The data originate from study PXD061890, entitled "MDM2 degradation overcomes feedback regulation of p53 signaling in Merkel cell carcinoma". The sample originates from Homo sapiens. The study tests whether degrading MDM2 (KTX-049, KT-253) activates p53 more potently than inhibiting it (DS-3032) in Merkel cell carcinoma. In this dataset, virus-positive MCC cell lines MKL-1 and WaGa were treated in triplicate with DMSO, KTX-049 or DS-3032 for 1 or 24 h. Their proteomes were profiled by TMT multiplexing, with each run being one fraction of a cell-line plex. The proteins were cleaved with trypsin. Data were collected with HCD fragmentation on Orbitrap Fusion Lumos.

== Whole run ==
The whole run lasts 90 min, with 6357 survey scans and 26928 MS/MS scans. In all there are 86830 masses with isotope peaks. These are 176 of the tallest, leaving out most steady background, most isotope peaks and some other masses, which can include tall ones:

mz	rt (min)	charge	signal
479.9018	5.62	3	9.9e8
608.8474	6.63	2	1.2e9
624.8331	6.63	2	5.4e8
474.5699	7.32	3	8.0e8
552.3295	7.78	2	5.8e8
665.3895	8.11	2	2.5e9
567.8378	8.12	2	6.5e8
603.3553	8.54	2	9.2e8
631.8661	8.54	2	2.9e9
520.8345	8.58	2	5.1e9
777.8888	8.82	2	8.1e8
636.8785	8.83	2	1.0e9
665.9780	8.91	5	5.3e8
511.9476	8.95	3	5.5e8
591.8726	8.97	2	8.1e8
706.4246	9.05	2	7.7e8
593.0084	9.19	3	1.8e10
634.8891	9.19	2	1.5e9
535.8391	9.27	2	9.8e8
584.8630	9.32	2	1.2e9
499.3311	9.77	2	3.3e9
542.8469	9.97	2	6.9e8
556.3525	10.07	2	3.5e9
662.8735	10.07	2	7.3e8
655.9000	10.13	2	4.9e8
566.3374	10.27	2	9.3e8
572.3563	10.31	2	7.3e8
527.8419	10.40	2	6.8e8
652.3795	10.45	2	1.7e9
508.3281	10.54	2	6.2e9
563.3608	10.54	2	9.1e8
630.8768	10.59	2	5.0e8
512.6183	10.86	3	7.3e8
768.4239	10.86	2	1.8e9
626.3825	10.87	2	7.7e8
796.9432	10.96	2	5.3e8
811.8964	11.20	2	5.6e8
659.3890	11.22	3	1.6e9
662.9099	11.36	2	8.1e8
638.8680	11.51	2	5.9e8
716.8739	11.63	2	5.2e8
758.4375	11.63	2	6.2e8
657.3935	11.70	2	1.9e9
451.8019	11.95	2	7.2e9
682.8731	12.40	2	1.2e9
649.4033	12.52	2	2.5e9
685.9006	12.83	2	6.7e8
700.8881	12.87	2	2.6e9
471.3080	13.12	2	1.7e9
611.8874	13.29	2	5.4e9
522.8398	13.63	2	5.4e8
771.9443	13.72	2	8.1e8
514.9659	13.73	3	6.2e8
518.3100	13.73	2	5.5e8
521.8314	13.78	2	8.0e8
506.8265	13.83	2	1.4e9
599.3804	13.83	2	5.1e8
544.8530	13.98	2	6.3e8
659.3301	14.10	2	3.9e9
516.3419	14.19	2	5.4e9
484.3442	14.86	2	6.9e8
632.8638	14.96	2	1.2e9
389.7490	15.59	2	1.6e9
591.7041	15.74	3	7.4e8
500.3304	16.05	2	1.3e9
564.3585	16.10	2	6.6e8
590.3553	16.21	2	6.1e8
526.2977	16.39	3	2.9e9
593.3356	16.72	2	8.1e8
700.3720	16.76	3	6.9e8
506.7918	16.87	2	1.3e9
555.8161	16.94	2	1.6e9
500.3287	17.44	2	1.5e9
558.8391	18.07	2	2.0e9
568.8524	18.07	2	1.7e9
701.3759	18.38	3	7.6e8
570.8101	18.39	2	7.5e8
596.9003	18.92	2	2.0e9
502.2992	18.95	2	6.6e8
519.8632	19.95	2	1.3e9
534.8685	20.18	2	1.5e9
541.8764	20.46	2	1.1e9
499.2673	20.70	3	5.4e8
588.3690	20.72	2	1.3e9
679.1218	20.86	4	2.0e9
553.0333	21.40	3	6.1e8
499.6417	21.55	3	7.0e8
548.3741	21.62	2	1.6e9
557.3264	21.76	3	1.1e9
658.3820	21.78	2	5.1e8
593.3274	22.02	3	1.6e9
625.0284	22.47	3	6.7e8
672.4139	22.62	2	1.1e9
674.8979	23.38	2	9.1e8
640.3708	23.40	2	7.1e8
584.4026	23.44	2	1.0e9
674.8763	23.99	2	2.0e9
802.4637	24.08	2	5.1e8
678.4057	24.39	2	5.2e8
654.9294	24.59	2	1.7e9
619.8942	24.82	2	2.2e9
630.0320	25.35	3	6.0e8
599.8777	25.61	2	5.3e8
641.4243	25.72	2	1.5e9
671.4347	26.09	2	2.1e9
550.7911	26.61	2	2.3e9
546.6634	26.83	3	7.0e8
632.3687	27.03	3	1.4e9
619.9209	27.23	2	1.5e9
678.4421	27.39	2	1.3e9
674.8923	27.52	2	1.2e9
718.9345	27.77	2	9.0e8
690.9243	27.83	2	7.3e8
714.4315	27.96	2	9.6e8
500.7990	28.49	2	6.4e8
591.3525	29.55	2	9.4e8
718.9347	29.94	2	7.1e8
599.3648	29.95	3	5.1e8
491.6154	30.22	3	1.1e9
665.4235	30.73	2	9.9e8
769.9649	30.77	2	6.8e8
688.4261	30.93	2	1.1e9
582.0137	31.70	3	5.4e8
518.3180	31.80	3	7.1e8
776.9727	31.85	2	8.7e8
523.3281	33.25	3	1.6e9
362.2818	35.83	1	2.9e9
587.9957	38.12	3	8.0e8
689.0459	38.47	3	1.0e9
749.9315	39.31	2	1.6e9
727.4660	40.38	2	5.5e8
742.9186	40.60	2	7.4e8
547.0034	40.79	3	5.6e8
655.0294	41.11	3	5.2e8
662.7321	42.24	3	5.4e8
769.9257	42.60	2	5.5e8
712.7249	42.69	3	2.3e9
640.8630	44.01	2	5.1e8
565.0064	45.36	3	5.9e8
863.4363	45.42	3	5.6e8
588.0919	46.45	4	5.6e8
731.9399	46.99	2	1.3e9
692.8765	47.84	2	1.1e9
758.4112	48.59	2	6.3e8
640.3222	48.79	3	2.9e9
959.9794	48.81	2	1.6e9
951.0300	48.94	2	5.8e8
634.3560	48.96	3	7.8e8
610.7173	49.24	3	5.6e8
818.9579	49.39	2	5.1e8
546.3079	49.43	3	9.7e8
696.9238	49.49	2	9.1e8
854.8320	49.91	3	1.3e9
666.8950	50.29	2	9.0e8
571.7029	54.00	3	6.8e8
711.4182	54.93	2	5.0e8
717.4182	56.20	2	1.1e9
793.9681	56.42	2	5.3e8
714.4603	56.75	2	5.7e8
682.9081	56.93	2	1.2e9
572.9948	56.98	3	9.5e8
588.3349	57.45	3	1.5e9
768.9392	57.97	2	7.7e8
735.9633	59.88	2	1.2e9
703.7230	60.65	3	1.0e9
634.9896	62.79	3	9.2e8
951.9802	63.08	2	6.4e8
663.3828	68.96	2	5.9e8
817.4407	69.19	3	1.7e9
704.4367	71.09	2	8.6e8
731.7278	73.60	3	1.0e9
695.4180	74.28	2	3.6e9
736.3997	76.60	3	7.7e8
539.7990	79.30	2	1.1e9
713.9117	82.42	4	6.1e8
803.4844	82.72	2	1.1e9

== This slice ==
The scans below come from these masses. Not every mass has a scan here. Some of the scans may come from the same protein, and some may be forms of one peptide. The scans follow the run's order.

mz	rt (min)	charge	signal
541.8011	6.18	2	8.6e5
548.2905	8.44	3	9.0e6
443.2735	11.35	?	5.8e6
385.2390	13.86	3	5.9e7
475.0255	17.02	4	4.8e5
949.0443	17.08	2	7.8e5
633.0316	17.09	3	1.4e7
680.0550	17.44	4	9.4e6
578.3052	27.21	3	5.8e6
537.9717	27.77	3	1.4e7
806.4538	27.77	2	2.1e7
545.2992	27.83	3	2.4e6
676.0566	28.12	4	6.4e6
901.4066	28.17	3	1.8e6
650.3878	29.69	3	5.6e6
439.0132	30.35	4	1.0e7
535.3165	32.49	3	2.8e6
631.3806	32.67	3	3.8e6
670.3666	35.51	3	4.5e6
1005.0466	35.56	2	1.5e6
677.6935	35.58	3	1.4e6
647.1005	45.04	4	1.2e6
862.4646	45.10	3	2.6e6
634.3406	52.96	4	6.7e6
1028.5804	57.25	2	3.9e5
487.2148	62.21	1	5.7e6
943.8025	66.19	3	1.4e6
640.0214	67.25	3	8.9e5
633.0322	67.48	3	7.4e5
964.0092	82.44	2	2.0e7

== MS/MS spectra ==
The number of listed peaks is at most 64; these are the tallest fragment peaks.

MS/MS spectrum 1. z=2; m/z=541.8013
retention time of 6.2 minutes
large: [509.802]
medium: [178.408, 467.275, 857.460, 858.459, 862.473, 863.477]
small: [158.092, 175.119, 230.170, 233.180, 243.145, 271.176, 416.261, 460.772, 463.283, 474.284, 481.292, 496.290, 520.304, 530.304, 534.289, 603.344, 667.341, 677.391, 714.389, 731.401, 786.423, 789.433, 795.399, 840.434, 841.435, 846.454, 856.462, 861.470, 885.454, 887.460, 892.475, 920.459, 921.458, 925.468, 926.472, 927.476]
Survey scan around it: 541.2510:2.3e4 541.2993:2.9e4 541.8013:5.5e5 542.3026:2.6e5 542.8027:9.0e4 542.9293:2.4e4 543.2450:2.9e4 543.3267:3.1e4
Interpretation: (+304.21)-GTGM(+15.99)QIR
Posterior probability: 0.90
Protein: DnaJ homolog subfamily A member 1 (DNAJA1, P31689)
Matched peaks: 158.092 is y1-NH3, 175.119 is y1, 271.176 is y2-NH3, 416.261 is y3, 463.283 is b2, 509.802 is precursor-CH4SO++, 520.304 is b3, 603.344 is b4-CH4SO, 667.341 is b4, 731.401 is b5-CH4SO, 795.399 is b5

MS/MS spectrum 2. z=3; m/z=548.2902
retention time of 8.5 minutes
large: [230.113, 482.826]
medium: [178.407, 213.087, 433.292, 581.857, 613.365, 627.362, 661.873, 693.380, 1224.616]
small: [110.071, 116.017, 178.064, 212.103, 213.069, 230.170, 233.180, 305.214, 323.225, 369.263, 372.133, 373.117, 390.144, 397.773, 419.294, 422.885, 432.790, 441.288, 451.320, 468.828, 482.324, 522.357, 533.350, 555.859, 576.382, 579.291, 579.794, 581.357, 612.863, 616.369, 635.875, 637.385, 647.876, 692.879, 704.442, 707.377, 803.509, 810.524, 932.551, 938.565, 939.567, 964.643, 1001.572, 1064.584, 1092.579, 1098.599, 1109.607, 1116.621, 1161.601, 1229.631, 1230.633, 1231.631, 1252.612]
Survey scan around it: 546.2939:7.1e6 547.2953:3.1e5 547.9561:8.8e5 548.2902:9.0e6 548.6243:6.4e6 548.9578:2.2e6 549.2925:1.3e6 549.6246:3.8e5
Interpretation: (+304.21)-K(+304.21)GAVEC(+57.02)C(+57.02)PN
Posterior probability: 0.99
Protein: DnaJ homolog subfamily A member 1 (DNAJA1, P31689)
Matched peaks: 212.103 is y2-H2O, 213.087 is y2-NH3, 230.113 is y2, 305.214 is tag ion, 369.263 is b1++, 372.133 is y3-H2O, 373.117 is y3-NH3, 390.144 is y3, 397.773 is b2++, 433.292 is b3++, 482.826 is b4++, 627.362 is b6++, 707.377 is b7++, 964.643 is b4

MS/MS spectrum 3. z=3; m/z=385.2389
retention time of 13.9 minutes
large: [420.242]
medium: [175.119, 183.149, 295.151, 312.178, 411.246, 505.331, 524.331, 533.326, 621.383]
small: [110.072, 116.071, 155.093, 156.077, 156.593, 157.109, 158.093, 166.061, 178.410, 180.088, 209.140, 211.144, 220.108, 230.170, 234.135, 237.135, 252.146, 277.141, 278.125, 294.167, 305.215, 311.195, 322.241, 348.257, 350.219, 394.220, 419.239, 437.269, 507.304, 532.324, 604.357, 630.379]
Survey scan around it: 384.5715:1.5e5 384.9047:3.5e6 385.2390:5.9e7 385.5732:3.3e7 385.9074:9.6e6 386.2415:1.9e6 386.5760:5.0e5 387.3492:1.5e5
Interpretation: (+304.21)-DIPIVHR
Posterior probability: 0.99
Protein: Signal peptidase complex catalytic subunit SEC11C (SEC11C, Q9BY50)
Matched peaks: 110.072 is imm(H), 156.593 is y2++, 157.109 is y1-H2O, 158.093 is y1-NH3, 175.119 is y1, 183.149 is int. IP-CO, 209.140 is int. VH-CO, 211.144 is int. IP, 237.135 is int. VH, 294.167 is y2-H2O, 295.151 is y2-NH3, 305.215 is tag ion, 311.195 is y5++, 312.178 is y2, 350.219 is int. IVH, 394.220 is y3-NH3, 411.246 is y3, 420.242 is b1, 505.331 is a2, 507.304 is y4-NH3, 524.331 is y4, 533.326 is b2, 604.357 is y5-NH3, 621.383 is y5, 630.379 is b3

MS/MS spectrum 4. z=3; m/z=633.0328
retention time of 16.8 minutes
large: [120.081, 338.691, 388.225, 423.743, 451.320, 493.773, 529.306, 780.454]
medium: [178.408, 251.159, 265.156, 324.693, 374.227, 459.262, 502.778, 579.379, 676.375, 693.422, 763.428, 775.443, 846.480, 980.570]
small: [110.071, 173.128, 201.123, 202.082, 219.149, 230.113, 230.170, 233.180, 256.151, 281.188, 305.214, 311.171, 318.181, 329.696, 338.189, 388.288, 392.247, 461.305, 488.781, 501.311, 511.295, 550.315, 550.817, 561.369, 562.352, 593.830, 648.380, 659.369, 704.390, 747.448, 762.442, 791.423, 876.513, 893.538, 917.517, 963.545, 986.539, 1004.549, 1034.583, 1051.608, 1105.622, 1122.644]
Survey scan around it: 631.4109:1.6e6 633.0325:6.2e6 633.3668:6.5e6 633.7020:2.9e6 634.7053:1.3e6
Interpretation: (+304.21)-SHFVAASLSNQK(+304.21)
Posterior probability: 0.99
Protein: ATP-dependent RNA helicase DDX42 (DDX42, Q86XP3)
Matched peaks: 110.071 is imm(H), 120.081 is imm(F), 173.128 is int. SL-CO, 201.123 is int. SL, 202.082 is int. SN, 230.113 is int. AAS, 256.151 is b2-H2O++, 265.156 is b2++, 305.214 is tag ion, 318.181 is int. FVA, 338.691 is b3++, 388.225 is b4++, 392.247 is b1, 423.743 is b5++, 451.320 is y1, 459.262 is b6++, 493.773 is b7-H2O++, 501.311 is a2, 502.778 is b7++, 511.295 is b2-H2O, 529.306 is b2, 550.315 is b8-H2O++, 561.369 is y2-H2O, 562.352 is y2-NH3, 579.379 is y2, 593.830 is b9-H2O++, 648.380 is a3, 676.375 is b3, 693.422 is y3, 747.448 is a4, 762.442 is y4-H2O, 763.428 is y4-NH3, 775.443 is b4, 780.454 is y4, 846.480 is b5, 876.513 is y5-NH3, 893.538 is y5, 917.517 is b6, 963.545 is y6-NH3, 980.570 is y6, 986.539 is b7-H2O, 1004.549 is b7, 1034.583 is y7-NH3, 1051.608 is y7, 1105.622 is y8-NH3, 1122.644 is y8

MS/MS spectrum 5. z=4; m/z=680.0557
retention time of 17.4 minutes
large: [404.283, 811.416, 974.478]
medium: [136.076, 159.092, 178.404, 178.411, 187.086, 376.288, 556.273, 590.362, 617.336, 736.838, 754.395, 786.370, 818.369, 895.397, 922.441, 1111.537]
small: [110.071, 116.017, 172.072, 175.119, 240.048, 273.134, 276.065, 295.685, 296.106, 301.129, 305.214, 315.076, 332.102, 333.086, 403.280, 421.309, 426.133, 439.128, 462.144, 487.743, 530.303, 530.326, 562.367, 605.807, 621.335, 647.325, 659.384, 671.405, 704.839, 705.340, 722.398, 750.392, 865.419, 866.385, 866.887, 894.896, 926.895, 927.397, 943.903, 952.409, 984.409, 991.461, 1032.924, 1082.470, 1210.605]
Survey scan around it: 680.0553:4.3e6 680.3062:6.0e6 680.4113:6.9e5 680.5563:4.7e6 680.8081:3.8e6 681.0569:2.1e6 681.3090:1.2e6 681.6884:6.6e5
Interpretation: (+304.21)-VWC(+57.02)DGC(+57.02)YDM(+15.99)VHYGHSNQLR
Posterior probability: 0.99
Protein: Ethanolamine-phosphate cytidylyltransferase (PCYT2, Q99447)
Matched peaks: 110.071 is imm(H), 136.076 is imm(Y), 159.092 is imm(W), 175.119 is y1, 273.134 is int. HY-CO, 276.065 is int. C(+57.02)D, 301.129 is int. HY, 305.214 is tag ion, 333.086 is int. C(+57.02)DG, 376.288 is a1, 404.283 is b1, 426.133 is int. YDM(+15.99), 439.128 is int. C(+57.02)YD, 462.144 is int. WC(+57.02)D, 487.743 is y8++, 530.303 is y4, 556.273 is y9++, 562.367 is a2, 590.362 is b2, 605.807 is y10++, 617.336 is y5, 704.839 is y12-CH4SO++, 705.340 is y12-CH4SO++ isotope, 722.398 is a3, 736.838 is y12++, 750.392 is b3, 754.395 is y6, 786.370 is y13-CH4SO++, 811.416 is y7, 818.369 is y13++, 865.419 is b4, 894.896 is y15-CH4SO++, 895.397 is y15-CH4SO++ isotope, 922.441 is b5, 926.895 is y15++, 927.397 is y15++ isotope, 952.409 is y16-CH4SO++, 974.478 is y8, 984.409 is y16++, 1082.470 is b6, 1111.537 is y9, 1210.605 is y10

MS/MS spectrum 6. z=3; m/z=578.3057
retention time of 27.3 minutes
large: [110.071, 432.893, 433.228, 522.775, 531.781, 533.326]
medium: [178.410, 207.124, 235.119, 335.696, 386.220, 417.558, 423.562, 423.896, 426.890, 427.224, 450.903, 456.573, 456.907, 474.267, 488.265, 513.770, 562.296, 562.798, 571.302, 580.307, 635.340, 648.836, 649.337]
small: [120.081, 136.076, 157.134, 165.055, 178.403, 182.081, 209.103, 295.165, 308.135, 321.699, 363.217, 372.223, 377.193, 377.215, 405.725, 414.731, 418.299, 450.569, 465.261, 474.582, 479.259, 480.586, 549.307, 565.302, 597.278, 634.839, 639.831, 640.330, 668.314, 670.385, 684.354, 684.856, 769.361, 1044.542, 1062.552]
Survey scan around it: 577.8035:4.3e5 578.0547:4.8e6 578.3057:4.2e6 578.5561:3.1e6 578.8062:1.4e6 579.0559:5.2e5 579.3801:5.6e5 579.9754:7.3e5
Interpretation: (+304.21)-IDHTGFSPHAAIY
Posterior probability: 0.99
Protein: Gamma-adducin (ADD3, Q9UEY8)
Matched peaks: 110.071 is imm(H), 120.081 is imm(F), 136.076 is imm(Y), 182.081 is y1, 207.124 is int. PH-CO, 209.103 is int. HA, 235.119 is int. PH, 295.165 is y2, 335.696 is b3++, 377.193 is int. PHAA, 377.215 is b4-H2O++, 386.220 is b4++, 405.725 is b5-H2O++, 414.731 is b5++, 418.299 is b1, 479.259 is b6-H2O++, 488.265 is b6++, 522.775 is b7-H2O++, 531.781 is b7++, 533.326 is b2, 571.302 is b8-H2O++, 580.307 is b8++, 639.831 is b9-H2O++, 640.330 is b9-H2O++ isotope, 648.836 is b9++, 649.337 is b9++ isotope, 670.385 is b3, 684.354 is b10++, 684.856 is b10++ isotope, 1044.542 is b7-H2O, 1062.552 is b7

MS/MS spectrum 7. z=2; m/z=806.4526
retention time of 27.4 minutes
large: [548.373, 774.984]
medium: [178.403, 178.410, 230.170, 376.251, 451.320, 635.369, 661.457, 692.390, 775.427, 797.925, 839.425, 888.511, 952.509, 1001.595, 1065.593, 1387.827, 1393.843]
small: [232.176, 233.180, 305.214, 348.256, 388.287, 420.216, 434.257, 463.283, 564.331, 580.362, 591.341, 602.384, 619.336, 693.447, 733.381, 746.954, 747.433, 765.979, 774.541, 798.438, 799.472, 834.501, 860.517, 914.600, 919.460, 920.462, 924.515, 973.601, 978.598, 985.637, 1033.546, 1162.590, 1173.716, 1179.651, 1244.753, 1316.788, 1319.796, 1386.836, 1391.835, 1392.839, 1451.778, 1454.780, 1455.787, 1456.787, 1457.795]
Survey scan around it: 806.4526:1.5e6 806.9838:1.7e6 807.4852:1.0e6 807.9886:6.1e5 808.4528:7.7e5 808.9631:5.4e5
Interpretation: (+304.21)-EGQNWLEK(+304.21)
Posterior probability: 0.90
Protein: Signal peptidase complex catalytic subunit SEC11C (SEC11C, Q9BY50)
Matched peaks: 305.214 is tag ion, 434.257 is b1, 451.320 is y1, 463.283 is a2, 580.362 is y2, 591.341 is a3, 619.336 is b3, 693.447 is y3, 733.381 is b4, 919.460 is b5

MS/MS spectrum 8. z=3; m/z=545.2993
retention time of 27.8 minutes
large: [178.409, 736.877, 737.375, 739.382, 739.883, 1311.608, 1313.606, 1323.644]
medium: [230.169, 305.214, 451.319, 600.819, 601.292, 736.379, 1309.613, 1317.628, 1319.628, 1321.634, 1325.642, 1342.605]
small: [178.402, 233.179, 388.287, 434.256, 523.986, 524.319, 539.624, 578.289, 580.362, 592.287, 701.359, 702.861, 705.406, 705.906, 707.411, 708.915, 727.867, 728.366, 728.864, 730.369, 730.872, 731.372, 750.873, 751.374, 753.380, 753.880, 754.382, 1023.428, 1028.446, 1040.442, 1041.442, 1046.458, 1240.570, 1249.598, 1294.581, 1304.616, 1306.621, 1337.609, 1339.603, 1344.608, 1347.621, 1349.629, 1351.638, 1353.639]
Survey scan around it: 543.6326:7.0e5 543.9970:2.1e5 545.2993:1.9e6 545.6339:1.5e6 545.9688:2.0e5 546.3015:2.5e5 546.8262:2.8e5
Interpretation: no reliable match

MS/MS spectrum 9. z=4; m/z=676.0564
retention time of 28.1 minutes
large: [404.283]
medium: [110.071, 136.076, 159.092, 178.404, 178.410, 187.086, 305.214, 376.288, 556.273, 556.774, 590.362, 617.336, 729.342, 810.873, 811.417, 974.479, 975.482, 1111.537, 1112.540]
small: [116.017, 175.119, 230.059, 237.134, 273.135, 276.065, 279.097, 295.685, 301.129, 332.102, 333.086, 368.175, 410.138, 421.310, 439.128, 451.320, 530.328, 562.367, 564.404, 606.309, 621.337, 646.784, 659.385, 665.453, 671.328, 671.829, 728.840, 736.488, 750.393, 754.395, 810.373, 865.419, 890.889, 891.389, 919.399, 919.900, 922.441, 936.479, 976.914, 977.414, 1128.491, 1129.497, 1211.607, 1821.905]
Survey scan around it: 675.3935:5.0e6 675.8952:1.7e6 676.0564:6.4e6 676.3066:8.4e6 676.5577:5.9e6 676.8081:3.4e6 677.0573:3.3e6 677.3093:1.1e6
Relative to scan 5, this peptide measures about 16.00 Da lighter. The peaks in common include that scan's b5, y1, y5, y6, y7, y8, y9 and y9++. Moved by the same mass, divided by the ion's charge: that scan's y12++ to 728.840, y13++ to 810.373.
Interpretation: (+304.21)-VWC(+57.02)DGC(+57.02)YDMVHYGHSNQLR
Posterior probability: 0.99
Protein: Ethanolamine-phosphate cytidylyltransferase (PCYT2, Q99447)
Matched peaks: 110.071 is imm(H), 136.076 is imm(Y), 159.092 is imm(W), 175.119 is y1, 237.134 is int. VH, 273.135 is int. HY-CO, 276.065 is int. C(+57.02)D, 279.097 is int. YD, 301.129 is int. HY, 305.214 is tag ion, 333.086 is int. C(+57.02)DG, 368.175 is int. MVH, 376.288 is a1, 404.283 is b1, 410.138 is int. YDM, 439.128 is int. C(+57.02)YD, 556.273 is y9++, 556.774 is y9++ isotope, 562.367 is a2, 590.362 is b2, 617.336 is y5, 671.328 is y11++, 671.829 is y11++ isotope, 728.840 is y12++, 750.393 is b3, 754.395 is y6, 810.373 is y13++, 810.873 is y13++ isotope, 811.417 is y7, 865.419 is b4, 922.441 is b5, 974.479 is y8, 975.482 is y8 isotope, 1111.537 is y9, 1112.540 is y9 isotope

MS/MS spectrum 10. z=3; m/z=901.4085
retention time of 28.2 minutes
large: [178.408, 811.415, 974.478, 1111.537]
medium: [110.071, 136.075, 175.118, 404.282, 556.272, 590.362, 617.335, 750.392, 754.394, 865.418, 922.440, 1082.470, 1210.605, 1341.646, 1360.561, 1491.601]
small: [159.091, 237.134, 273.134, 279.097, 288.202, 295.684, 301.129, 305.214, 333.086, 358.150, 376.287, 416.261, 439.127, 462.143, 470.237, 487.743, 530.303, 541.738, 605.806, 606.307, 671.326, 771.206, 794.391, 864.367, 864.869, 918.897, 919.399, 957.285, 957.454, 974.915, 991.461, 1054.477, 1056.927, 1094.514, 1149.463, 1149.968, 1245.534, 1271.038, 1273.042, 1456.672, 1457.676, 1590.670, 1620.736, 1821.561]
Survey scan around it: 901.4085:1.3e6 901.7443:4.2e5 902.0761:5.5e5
Interpretation: (+304.21)-VWC(+57.02)DGC(+57.02)YDMVHYGHSNQLR picked at isotope +1
Posterior probability: 0.99
Protein: Ethanolamine-phosphate cytidylyltransferase (PCYT2, Q99447)
Matched peaks: 110.071 is imm(H), 136.075 is imm(Y), 159.091 is imm(W), 175.118 is y1, 237.134 is int. VH, 273.134 is int. HY-CO, 279.097 is int. YD, 288.202 is y2, 301.129 is int. HY, 305.214 is tag ion, 333.086 is int. C(+57.02)DG, 358.150 is int. HYG, 376.287 is a1, 404.282 is b1, 416.261 is y3, 439.127 is int. C(+57.02)YD, 462.143 is int. WC(+57.02)D, 487.743 is y8++, 530.303 is y4, 556.272 is y9++, 590.362 is b2, 605.806 is y10++, 606.307 is y10++ isotope, 617.335 is y5, 671.326 is y11++, 750.392 is b3, 754.394 is y6, 794.391 is y7-NH3, 811.415 is y7, 864.367 is b11++, 864.869 is b11++ isotope, 865.418 is b4, 918.897 is y15++, 919.399 is y15++ isotope, 922.440 is b5, 957.454 is y8-NH3, 974.478 is y8, 1054.477 is a6, 1082.470 is b6, 1094.514 is y9-NH3, 1111.537 is y9, 1149.463 is y18++, 1149.968 is y18++ isotope, 1210.605 is y10, 1245.534 is b7, 1341.646 is y11, 1360.561 is b8, 1456.672 is y12, 1457.676 is y12 isotope, 1491.601 is b9, 1590.670 is b10

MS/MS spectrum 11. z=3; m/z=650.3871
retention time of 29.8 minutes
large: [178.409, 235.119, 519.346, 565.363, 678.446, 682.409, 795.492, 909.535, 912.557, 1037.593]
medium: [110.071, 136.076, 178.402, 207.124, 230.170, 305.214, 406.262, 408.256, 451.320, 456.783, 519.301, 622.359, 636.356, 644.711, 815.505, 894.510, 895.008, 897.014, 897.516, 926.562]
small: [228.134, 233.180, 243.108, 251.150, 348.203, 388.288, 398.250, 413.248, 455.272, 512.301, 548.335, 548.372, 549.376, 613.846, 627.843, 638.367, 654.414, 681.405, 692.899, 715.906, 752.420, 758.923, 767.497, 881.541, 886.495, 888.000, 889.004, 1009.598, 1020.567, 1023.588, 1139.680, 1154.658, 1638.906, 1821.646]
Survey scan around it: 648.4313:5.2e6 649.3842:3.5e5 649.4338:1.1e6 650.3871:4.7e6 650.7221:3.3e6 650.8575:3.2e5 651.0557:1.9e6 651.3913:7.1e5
Interpretation: (+304.21)-TIYLNQPHLNK(+304.21)
Posterior probability: 0.99
Protein: Phospholipid-transporting ATPase IB (ATP8A2, Q9NTI2)
Matched peaks: 110.071 is imm(H), 136.076 is imm(Y), 207.124 is int. PH-CO, 228.134 is int. LN, 235.119 is int. PH, 243.108 is int. NQ, 251.150 is int. HL, 305.214 is tag ion, 348.203 is int. PHL, 406.262 is b1, 408.256 is y4++, 451.320 is y1, 456.783 is y5++, 512.301 is y6-NH3++, 519.346 is b2, 548.335 is y2-NH3, 565.363 is y2, 627.843 is b8-NH3++, 636.356 is b8++, 644.711 is precursor-NH3+++, 654.414 is a3, 678.446 is y3, 682.409 is b3, 692.899 is b9++, 715.906 is y9++, 767.497 is a4, 795.492 is b4, 815.505 is y4, 881.541 is a5, 909.535 is b5, 912.557 is y5, 1009.598 is a6, 1020.567 is b6-NH3, 1023.588 is y6-NH3, 1037.593 is b6, 1154.658 is y7

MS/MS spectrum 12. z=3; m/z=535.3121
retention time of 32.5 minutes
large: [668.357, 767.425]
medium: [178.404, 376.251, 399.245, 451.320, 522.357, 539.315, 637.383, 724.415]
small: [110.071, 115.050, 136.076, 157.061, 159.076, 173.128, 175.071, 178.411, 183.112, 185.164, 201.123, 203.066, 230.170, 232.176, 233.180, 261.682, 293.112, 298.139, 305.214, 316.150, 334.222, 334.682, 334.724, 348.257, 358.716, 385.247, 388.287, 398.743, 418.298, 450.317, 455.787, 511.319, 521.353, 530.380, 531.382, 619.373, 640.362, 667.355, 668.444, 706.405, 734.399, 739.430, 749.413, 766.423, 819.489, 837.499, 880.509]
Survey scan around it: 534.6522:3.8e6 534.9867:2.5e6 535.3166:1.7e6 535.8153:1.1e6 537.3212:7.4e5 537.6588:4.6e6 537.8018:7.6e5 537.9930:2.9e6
Interpretation: (+304.21)-AYEVLSDAK(+304.21)
Posterior probability: 0.99
Protein: DnaJ homolog subfamily A member 1 (DNAJA1, P31689) (or a close relative)
Matched peaks: 136.076 is imm(Y), 173.128 is int. LS-CO, 175.071 is int. SD-CO, 183.112 is int. LS-H2O, 201.123 is int. LS, 203.066 is int. SD, 261.682 is y2++, 293.112 is int. YE, 298.139 is int. LSD-H2O, 305.214 is tag ion, 316.150 is int. LSD, 348.257 is a1, 376.251 is b1, 451.320 is y1, 511.319 is a2, 522.357 is y2, 539.315 is b2, 619.373 is y3-H2O, 637.383 is y3, 640.362 is a3, 668.357 is b3, 706.405 is y4-H2O, 724.415 is y4, 739.430 is a4, 749.413 is b4-H2O, 767.425 is b4, 819.489 is y5-H2O, 837.499 is y5, 880.509 is b5

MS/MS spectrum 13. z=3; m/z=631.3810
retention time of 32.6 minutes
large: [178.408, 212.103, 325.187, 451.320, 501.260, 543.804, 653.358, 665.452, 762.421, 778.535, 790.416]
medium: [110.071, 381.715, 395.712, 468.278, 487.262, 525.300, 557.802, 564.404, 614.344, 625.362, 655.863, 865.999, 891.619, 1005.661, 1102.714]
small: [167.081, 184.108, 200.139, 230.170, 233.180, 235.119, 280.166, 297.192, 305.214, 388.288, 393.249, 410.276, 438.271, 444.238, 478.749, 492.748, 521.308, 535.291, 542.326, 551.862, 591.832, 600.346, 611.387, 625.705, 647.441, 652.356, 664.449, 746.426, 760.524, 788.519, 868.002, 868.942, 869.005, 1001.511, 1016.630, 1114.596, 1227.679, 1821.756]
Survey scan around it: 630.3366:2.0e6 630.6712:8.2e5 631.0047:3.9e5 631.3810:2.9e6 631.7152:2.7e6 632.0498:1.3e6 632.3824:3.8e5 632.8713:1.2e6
Interpretation: (+304.21)-YGQHPNIITLK(+304.21)
Posterior probability: 0.99
Protein: Ribosomal protein S6 kinase alpha-3 (RPS6KA3, P51812) (or a close relative)
Matched peaks: 110.071 is imm(H), 184.108 is int. PN-CO, 212.103 is int. PN, 235.119 is int. HP, 305.214 is tag ion, 325.187 is int. PNI, 395.712 is b4++, 438.271 is int. PNII, 444.238 is b5++, 451.320 is y1, 468.278 is b1, 492.748 is b6-NH3++, 501.260 is b6++, 525.300 is b2, 551.862 is y7++, 557.802 is b7++, 564.404 is y2, 611.387 is y8-H2O++, 614.344 is b8++, 625.362 is a3, 625.705 is precursor-NH3+++, 647.441 is y3-H2O, 653.358 is b3, 655.863 is b9-H2O++, 665.452 is y3, 760.524 is y4-H2O, 762.421 is a4, 778.535 is y4, 790.416 is b4, 891.619 is y5, 1001.511 is b6, 1005.661 is y6, 1102.714 is y7, 1114.596 is b7, 1227.679 is b8

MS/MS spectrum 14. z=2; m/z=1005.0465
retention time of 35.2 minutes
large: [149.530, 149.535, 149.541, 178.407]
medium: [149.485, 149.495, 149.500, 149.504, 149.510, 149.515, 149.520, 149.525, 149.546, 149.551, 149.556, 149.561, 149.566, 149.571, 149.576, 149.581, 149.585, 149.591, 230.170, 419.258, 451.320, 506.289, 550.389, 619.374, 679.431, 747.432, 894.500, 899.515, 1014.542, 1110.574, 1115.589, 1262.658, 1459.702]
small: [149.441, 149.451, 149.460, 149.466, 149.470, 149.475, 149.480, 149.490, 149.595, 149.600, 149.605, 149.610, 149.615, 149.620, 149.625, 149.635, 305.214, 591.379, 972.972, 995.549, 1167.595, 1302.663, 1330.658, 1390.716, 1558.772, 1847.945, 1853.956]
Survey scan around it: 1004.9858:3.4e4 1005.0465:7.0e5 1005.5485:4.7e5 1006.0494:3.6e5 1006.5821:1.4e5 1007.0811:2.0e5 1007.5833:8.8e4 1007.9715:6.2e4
Interpretation: (+304.21)-NSIQFTDGYEVK(+304.21)
Posterior probability: 0.99
Protein: Ribosomal protein S6 kinase alpha-3 (RPS6KA3, P51812)
Matched peaks: 305.214 is tag ion, 419.258 is b1, 451.320 is y1, 506.289 is b2, 550.389 is y2, 591.379 is a3, 619.374 is b3, 679.431 is y3, 747.432 is b4, 894.500 is b5, 899.515 is y5, 995.549 is b6, 1014.542 is y6, 1110.574 is b7, 1115.589 is y7, 1167.595 is b8, 1262.658 is y8, 1302.663 is a9, 1330.658 is b9, 1390.716 is y9, 1459.702 is b10, 1558.772 is b11

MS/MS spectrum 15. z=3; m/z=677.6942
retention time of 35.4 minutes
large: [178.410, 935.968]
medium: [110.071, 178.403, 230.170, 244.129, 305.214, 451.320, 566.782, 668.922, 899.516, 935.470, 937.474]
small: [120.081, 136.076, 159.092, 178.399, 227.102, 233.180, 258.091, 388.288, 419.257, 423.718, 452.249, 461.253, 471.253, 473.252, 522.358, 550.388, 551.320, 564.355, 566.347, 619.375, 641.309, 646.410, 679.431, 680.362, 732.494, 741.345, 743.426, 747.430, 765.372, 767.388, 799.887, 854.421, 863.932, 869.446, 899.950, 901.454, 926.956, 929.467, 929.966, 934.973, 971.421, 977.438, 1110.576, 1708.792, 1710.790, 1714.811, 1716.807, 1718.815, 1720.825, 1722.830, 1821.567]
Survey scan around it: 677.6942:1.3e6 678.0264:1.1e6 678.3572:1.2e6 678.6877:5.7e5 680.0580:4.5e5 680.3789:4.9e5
Interpretation: (+304.21)-NSIQFTDGYEVK(+304.21) with a sodium ion in place of a proton (+21.982 Da) (unlocalised)
Posterior probability: 0.40
Alternative assignments: none of these, 0.60
Protein: Ribosomal protein S6 kinase alpha-3 (RPS6KA3, P51812), if the peptide is right
Matched peaks: 120.081 is imm(F), 136.076 is imm(Y), 305.214 is tag ion, 419.257 is b1, 451.320 is y1, 550.388 is y2, 619.375 is b3, 679.431 is y3, 747.430 is b4, 899.516 is y5

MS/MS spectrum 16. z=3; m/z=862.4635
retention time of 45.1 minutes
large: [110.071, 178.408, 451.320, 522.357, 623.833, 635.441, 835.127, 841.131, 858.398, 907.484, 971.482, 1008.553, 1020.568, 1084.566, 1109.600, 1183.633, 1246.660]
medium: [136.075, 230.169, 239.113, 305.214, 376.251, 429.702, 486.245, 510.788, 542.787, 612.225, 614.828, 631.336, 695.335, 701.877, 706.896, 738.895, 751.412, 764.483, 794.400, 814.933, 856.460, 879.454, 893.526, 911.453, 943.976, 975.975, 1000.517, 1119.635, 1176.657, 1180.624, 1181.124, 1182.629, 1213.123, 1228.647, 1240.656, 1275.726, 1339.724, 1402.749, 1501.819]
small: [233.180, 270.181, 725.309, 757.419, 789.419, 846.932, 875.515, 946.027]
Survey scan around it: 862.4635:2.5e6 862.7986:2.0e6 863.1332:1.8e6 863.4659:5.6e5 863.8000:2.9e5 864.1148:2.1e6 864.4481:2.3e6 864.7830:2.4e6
Interpretation: (+304.21)-AM(+15.99)GDYLIVGVHTDEEIAK(+304.21)
Posterior probability: 0.99
Protein: Ethanolamine-phosphate cytidylyltransferase (PCYT2, Q99447)
Matched peaks: 110.071 is imm(H), 136.075 is imm(Y), 239.113 is int. HT, 270.181 is int. IVG, 305.214 is tag ion, 376.251 is b1, 451.320 is y1, 522.357 is y2, 614.828 is y8-H2O++, 623.833 is y8++, 631.336 is b4-CH4SO, 635.441 is y3, 695.335 is b4, 701.877 is y10++, 738.895 is b11++, 751.412 is y11++, 764.483 is y4, 789.419 is b12++, 794.400 is b5-CH4SO, 841.131 is precursor-CH4SO+++, 846.932 is b13++, 856.460 is precursor-H2O+++, 858.398 is b5, 875.515 is y5-H2O, 893.526 is y5, 907.484 is b6-CH4SO, 911.453 is b14++, 946.027 is y14++, 971.482 is b6, 975.975 is b15++, 1008.553 is y6, 1020.568 is b7-CH4SO, 1084.566 is b7, 1109.600 is y7, 1119.635 is b8-CH4SO, 1176.657 is b9-CH4SO, 1183.633 is b8, 1228.647 is y8-H2O, 1240.656 is b9, 1246.660 is y8, 1275.726 is b10-CH4SO, 1339.724 is b10, 1402.749 is y10, 1501.819 is y11

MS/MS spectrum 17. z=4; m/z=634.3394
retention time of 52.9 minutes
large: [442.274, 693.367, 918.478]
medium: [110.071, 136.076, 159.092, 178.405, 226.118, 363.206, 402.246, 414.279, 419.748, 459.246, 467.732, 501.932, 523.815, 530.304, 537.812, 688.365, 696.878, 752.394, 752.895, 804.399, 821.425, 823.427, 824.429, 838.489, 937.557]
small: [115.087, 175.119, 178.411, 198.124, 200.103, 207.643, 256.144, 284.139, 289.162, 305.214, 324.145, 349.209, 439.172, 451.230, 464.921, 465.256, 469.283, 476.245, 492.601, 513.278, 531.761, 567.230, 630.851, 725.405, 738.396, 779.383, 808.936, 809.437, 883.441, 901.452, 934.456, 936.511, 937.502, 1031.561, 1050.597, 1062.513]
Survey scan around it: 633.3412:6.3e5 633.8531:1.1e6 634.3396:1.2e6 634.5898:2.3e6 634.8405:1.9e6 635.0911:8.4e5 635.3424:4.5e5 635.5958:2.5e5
Interpretation: (+304.21)-HPWIVHWDQLPQYQLNR
Posterior probability: 0.99
Protein: Ribosomal protein S6 kinase alpha-3 (RPS6KA3, P51812)
Matched peaks: 110.071 is imm(H), 136.076 is imm(Y), 159.092 is imm(W), 175.119 is y1, 198.124 is int. PQ-CO, 226.118 is int. PQ, 256.144 is int. PW-CO, 284.139 is int. PW, 289.162 is y2, 305.214 is tag ion, 324.145 is int. HW, 363.206 is b3++, 402.246 is y3, 414.279 is a1, 419.748 is b4++, 439.172 is int. HWD, 442.274 is b1, 451.230 is y7-NH3++, 459.246 is b8+++, 469.283 is b5++, 501.932 is b9+++, 513.278 is y4-NH3, 530.304 is y4, 537.812 is b6++, 567.230 is int. HWDQ, 630.851 is b7++, 688.365 is b8++, 693.367 is y5, 725.405 is b3, 752.394 is b9++, 752.895 is b9++ isotope, 804.399 is y6-NH3, 808.936 is b10++, 809.437 is b10++ isotope, 821.425 is y6, 838.489 is b4, 901.452 is y7-NH3, 918.478 is y7, 937.557 is b5, 1031.561 is y8

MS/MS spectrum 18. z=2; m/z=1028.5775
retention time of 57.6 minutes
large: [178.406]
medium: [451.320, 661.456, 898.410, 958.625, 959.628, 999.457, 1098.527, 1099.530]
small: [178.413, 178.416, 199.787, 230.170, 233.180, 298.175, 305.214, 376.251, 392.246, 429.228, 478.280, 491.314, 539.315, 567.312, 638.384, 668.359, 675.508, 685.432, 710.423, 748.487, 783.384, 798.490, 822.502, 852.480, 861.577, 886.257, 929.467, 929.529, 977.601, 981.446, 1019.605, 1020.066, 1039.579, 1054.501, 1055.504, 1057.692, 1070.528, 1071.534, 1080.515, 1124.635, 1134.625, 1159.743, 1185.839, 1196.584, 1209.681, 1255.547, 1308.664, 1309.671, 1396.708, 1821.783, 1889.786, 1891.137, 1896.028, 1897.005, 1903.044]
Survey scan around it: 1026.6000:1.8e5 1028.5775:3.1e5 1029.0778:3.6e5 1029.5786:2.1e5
Interpretation: (+304.21)-SFEDDTVPLSPLK(+304.21)
Posterior probability: 0.99
Protein: Gamma-adducin (ADD3, Q9UEY8)
Matched peaks: 298.175 is int. TVP, 305.214 is tag ion, 392.246 is b1, 451.320 is y1, 539.315 is b2, 661.456 is y3, 668.359 is b3, 748.487 is y4, 783.384 is b4, 861.577 is y5, 898.410 is b5, 958.625 is y6, 959.628 is y6 isotope, 981.446 is b6-H2O, 999.457 is b6, 1020.066 is precursor-NH3++, 1057.692 is y7, 1070.528 is a7, 1071.534 is a7 isotope, 1080.515 is b7-H2O, 1098.527 is b7, 1099.530 is b7 isotope, 1308.664 is b9, 1309.671 is b9 isotope

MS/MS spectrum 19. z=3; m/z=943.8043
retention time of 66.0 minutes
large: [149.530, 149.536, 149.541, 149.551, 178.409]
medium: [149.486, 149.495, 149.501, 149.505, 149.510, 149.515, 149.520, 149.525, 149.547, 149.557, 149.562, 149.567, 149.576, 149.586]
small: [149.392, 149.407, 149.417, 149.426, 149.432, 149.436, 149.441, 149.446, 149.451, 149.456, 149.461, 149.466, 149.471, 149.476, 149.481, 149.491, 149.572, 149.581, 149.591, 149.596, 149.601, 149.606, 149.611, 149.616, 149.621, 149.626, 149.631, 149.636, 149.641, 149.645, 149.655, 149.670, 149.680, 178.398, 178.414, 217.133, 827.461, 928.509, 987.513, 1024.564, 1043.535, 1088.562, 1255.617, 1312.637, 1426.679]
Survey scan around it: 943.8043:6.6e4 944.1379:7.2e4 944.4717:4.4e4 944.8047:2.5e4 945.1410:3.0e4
Interpretation: (+304.21)-TM(+15.99)LTGYTPFANGPDDTPEEILAR
Posterior probability: 0.80
Alternative assignments: none of these, 0.20
Protein: Ribosomal protein S6 kinase alpha-3 (RPS6KA3, P51812), if the peptide is right
Matched peaks: 827.461 is y7, 928.509 is y8, 987.513 is b6, 1024.564 is b7-CH4SO, 1043.535 is y9, 1088.562 is b7, 1255.617 is y11, 1312.637 is y12, 1426.679 is y13

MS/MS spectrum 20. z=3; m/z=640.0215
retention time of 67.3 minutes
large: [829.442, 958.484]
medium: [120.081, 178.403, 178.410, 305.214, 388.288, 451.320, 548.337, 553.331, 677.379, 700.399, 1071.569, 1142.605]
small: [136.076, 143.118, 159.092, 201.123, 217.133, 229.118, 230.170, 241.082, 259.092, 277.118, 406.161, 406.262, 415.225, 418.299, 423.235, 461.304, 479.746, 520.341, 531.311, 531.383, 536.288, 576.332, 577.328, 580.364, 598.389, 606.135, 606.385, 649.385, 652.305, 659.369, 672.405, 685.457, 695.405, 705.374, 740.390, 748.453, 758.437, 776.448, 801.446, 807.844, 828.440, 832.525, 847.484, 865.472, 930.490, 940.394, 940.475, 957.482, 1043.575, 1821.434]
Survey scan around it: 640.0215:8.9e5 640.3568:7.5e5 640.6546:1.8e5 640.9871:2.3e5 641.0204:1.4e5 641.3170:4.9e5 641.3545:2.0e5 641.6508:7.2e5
Interpretation: (+304.21)-TFFEELAVED(-18.01)K(+304.21)
Posterior probability: 0.90
Protein: ATP-binding cassette sub-family F member 1 (ABCF1, Q8NE71)
Matched peaks: 120.081 is imm(F), 201.123 is int. VE-CO, 229.118 is int. VE, 241.082 is int. EE-H2O, 259.092 is int. EE, 277.118 is int. FE, 305.214 is tag ion, 406.161 is int. FEE, 406.262 is b1, 451.320 is y1, 531.311 is y2-NH3, 548.337 is y2, 553.331 is b2, 659.369 is y3-H2O, 672.405 is a3, 677.379 is y3, 700.399 is b3, 758.437 is y4-H2O, 776.448 is y4, 801.446 is a4, 829.442 is b4, 847.484 is y5, 930.490 is a5, 940.475 is b5-H2O, 958.484 is b5, 1043.575 is a6, 1071.569 is b6, 1142.605 is b7

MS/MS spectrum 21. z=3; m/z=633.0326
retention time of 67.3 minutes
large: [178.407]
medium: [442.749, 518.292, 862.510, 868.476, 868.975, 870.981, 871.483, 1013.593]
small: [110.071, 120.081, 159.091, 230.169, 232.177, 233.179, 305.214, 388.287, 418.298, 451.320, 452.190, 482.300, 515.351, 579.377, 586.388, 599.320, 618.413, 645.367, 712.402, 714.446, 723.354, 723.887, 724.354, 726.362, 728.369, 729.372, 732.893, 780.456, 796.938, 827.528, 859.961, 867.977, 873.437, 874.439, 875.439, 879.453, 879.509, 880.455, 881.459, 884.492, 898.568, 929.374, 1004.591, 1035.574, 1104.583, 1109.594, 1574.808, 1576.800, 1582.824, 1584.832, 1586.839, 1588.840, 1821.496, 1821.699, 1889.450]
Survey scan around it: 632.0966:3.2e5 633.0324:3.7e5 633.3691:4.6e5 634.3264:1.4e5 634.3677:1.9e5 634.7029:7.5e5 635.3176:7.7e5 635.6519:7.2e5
Interpretation: (+304.21)-PLAQLADPWQK(+304.21) and a sodium ion in place of a proton (+21.982 Da), position not fixed by the fragments
Posterior probability: 0.40
Alternative assignments: none of these, 0.60
Protein: Ribosomal protein S6 kinase alpha-3 (RPS6KA3, P51812), if the peptide is right
Matched peaks: 159.091 is imm(W), 305.214 is tag ion, 451.320 is y1, 515.351 is b2, 579.377 is y2, 586.388 is b3, 714.446 is b4, 827.528 is b5, 862.510 is y4, 898.568 is b6, 1035.574 is b7

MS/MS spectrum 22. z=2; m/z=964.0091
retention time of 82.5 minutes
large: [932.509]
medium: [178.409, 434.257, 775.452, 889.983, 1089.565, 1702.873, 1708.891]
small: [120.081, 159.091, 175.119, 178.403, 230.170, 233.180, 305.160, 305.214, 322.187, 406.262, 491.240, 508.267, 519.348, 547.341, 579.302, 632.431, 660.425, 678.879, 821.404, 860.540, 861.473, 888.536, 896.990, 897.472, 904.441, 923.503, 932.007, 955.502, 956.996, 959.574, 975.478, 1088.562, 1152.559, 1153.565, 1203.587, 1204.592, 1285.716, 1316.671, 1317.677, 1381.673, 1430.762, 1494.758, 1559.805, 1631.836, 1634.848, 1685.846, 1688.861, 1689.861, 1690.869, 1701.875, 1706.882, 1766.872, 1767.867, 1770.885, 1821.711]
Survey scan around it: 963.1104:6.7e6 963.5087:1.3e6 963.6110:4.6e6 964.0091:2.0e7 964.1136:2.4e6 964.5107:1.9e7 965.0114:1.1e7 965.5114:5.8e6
Interpretation: (+304.21)-ELLDLAM(+15.99)QNAWFR
Posterior probability: 0.99
Protein: ATP-dependent RNA helicase DDX42 (DDX42, Q86XP3)
Matched peaks: 120.081 is imm(F), 159.091 is imm(W), 175.119 is y1, 305.160 is y2-NH3, 305.214 is tag ion, 322.187 is y2, 406.262 is a1, 434.257 is b1, 491.240 is y3-NH3, 508.267 is y3, 519.348 is a2, 547.341 is b2, 579.302 is y4, 632.431 is a3, 660.425 is b3, 775.452 is b4, 821.404 is y6, 860.540 is a5, 888.536 is b5, 904.441 is y7-CH4SO, 932.007 is precursor-CH4SO++, 955.502 is precursor-NH3++, 959.574 is b6, 975.478 is y8-CH4SO, 1088.562 is y9-CH4SO, 1152.559 is y9, 1203.587 is y10-CH4SO, 1316.671 is y11-CH4SO

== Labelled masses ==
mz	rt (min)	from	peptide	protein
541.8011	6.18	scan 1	(+304.21)-GTGM(+15.99)QIR	DNAJA1
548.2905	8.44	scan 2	(+304.21)-K(+304.21)GAVEC(+57.02)C(+57.02)PN	DNAJA1
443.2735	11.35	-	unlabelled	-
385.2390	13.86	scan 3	(+304.21)-DIPIVHR	SEC11C
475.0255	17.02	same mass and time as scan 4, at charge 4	(+304.21)-SHFVAASLSNQK(+304.21)	DDX42
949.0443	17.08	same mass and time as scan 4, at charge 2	(+304.21)-SHFVAASLSNQK(+304.21)	DDX42
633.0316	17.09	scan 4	(+304.21)-SHFVAASLSNQK(+304.21)	DDX42
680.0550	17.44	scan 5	(+304.21)-VWC(+57.02)DGC(+57.02)YDM(+15.99)VHYGHSNQLR	PCYT2
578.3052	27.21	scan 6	(+304.21)-IDHTGFSPHAAIY	ADD3
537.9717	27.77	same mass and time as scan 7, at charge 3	(+304.21)-EGQNWLEK(+304.21)	SEC11C
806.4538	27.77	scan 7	(+304.21)-EGQNWLEK(+304.21)	SEC11C
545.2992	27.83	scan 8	unlabelled	-
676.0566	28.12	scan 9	(+304.21)-VWC(+57.02)DGC(+57.02)YDMVHYGHSNQLR	PCYT2
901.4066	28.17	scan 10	(+304.21)-VWC(+57.02)DGC(+57.02)YDMVHYGHSNQLR picked at isotope +1	PCYT2
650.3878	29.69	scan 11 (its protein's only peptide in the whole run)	(+304.21)-TIYLNQPHLNK(+304.21)	ATP8A2 (rests on one peptide)
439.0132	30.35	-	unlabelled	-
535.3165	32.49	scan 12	(+304.21)-AYEVLSDAK(+304.21)	DNAJA1 (or a close relative)
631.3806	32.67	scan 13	(+304.21)-YGQHPNIITLK(+304.21)	RPS6KA3 (or a close relative)
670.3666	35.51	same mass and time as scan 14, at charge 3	(+304.21)-NSIQFTDGYEVK(+304.21)	RPS6KA3
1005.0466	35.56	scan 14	(+304.21)-NSIQFTDGYEVK(+304.21)	RPS6KA3
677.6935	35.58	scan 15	(+304.21)-NSIQFTDGYEVK(+304.21) with a sodium ion in place of a proton (+21.982 Da); the site is not settled (only a guess)	RPS6KA3, if the peptide is right
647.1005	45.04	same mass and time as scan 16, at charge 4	(+304.21)-AM(+15.99)GDYLIVGVHTDEEIAK(+304.21)	PCYT2
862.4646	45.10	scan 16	(+304.21)-AM(+15.99)GDYLIVGVHTDEEIAK(+304.21)	PCYT2
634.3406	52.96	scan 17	(+304.21)-HPWIVHWDQLPQYQLNR	RPS6KA3
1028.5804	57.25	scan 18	(+304.21)-SFEDDTVPLSPLK(+304.21)	ADD3
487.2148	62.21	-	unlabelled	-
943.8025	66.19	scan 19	(+304.21)-TM(+15.99)LTGYTPFANGPDDTPEEILAR (uncertain)	RPS6KA3, if the peptide is right
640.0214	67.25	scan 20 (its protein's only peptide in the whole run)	(+304.21)-TFFEELAVED(-18.01)K(+304.21)	ABCF1 (rests on one peptide)
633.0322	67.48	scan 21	(+304.21)-PLAQLADPWQK(+304.21) and a sodium ion in place of a proton (+21.982 Da), position not fixed by the fragments (only a guess)	RPS6KA3, if the peptide is right
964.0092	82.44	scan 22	(+304.21)-ELLDLAM(+15.99)QNAWFR	DDX42

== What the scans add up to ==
- Scans 1, 2 and 12: 3 peptides of DnaJ homolog subfamily A member 1 (DNAJA1, P31689). These scans cover residues 51-59, 144-152 and 155-161 of its 397 residues. 1 of the peptides could also come from a close relative.
- Scans 3 and 7: 2 peptides of Signal peptidase complex catalytic subunit SEC11C (SEC11C, Q9BY50). These scans cover residues 103-109 and 140-147 of its 192 residues.
- Scans 4 and 22: 2 peptides of ATP-dependent RNA helicase DDX42 (DDX42, Q86XP3). These scans cover residues 627-639 and 709-720 of its 938 residues.
- Scans 5, 9, 10 and 16: 2 peptides of Ethanolamine-phosphate cytidylyltransferase (PCYT2, Q99447). These scans cover residues 25-43 and 47-64 of its 389 residues.
- Scans 6 and 18: 2 peptides of Gamma-adducin (ADD3, Q9UEY8). These scans cover residues 208-220 and 414-426 of its 706 residues.
- Scans 13, 14 and 17: 3 peptides of Ribosomal protein S6 kinase alpha-3 (RPS6KA3, P51812). These scans cover residues 414-425, 470-480 and 676-692 of its 740 residues. 1 of the peptides could also come from a close relative. Scans 15, 19 and 21 may belong here too.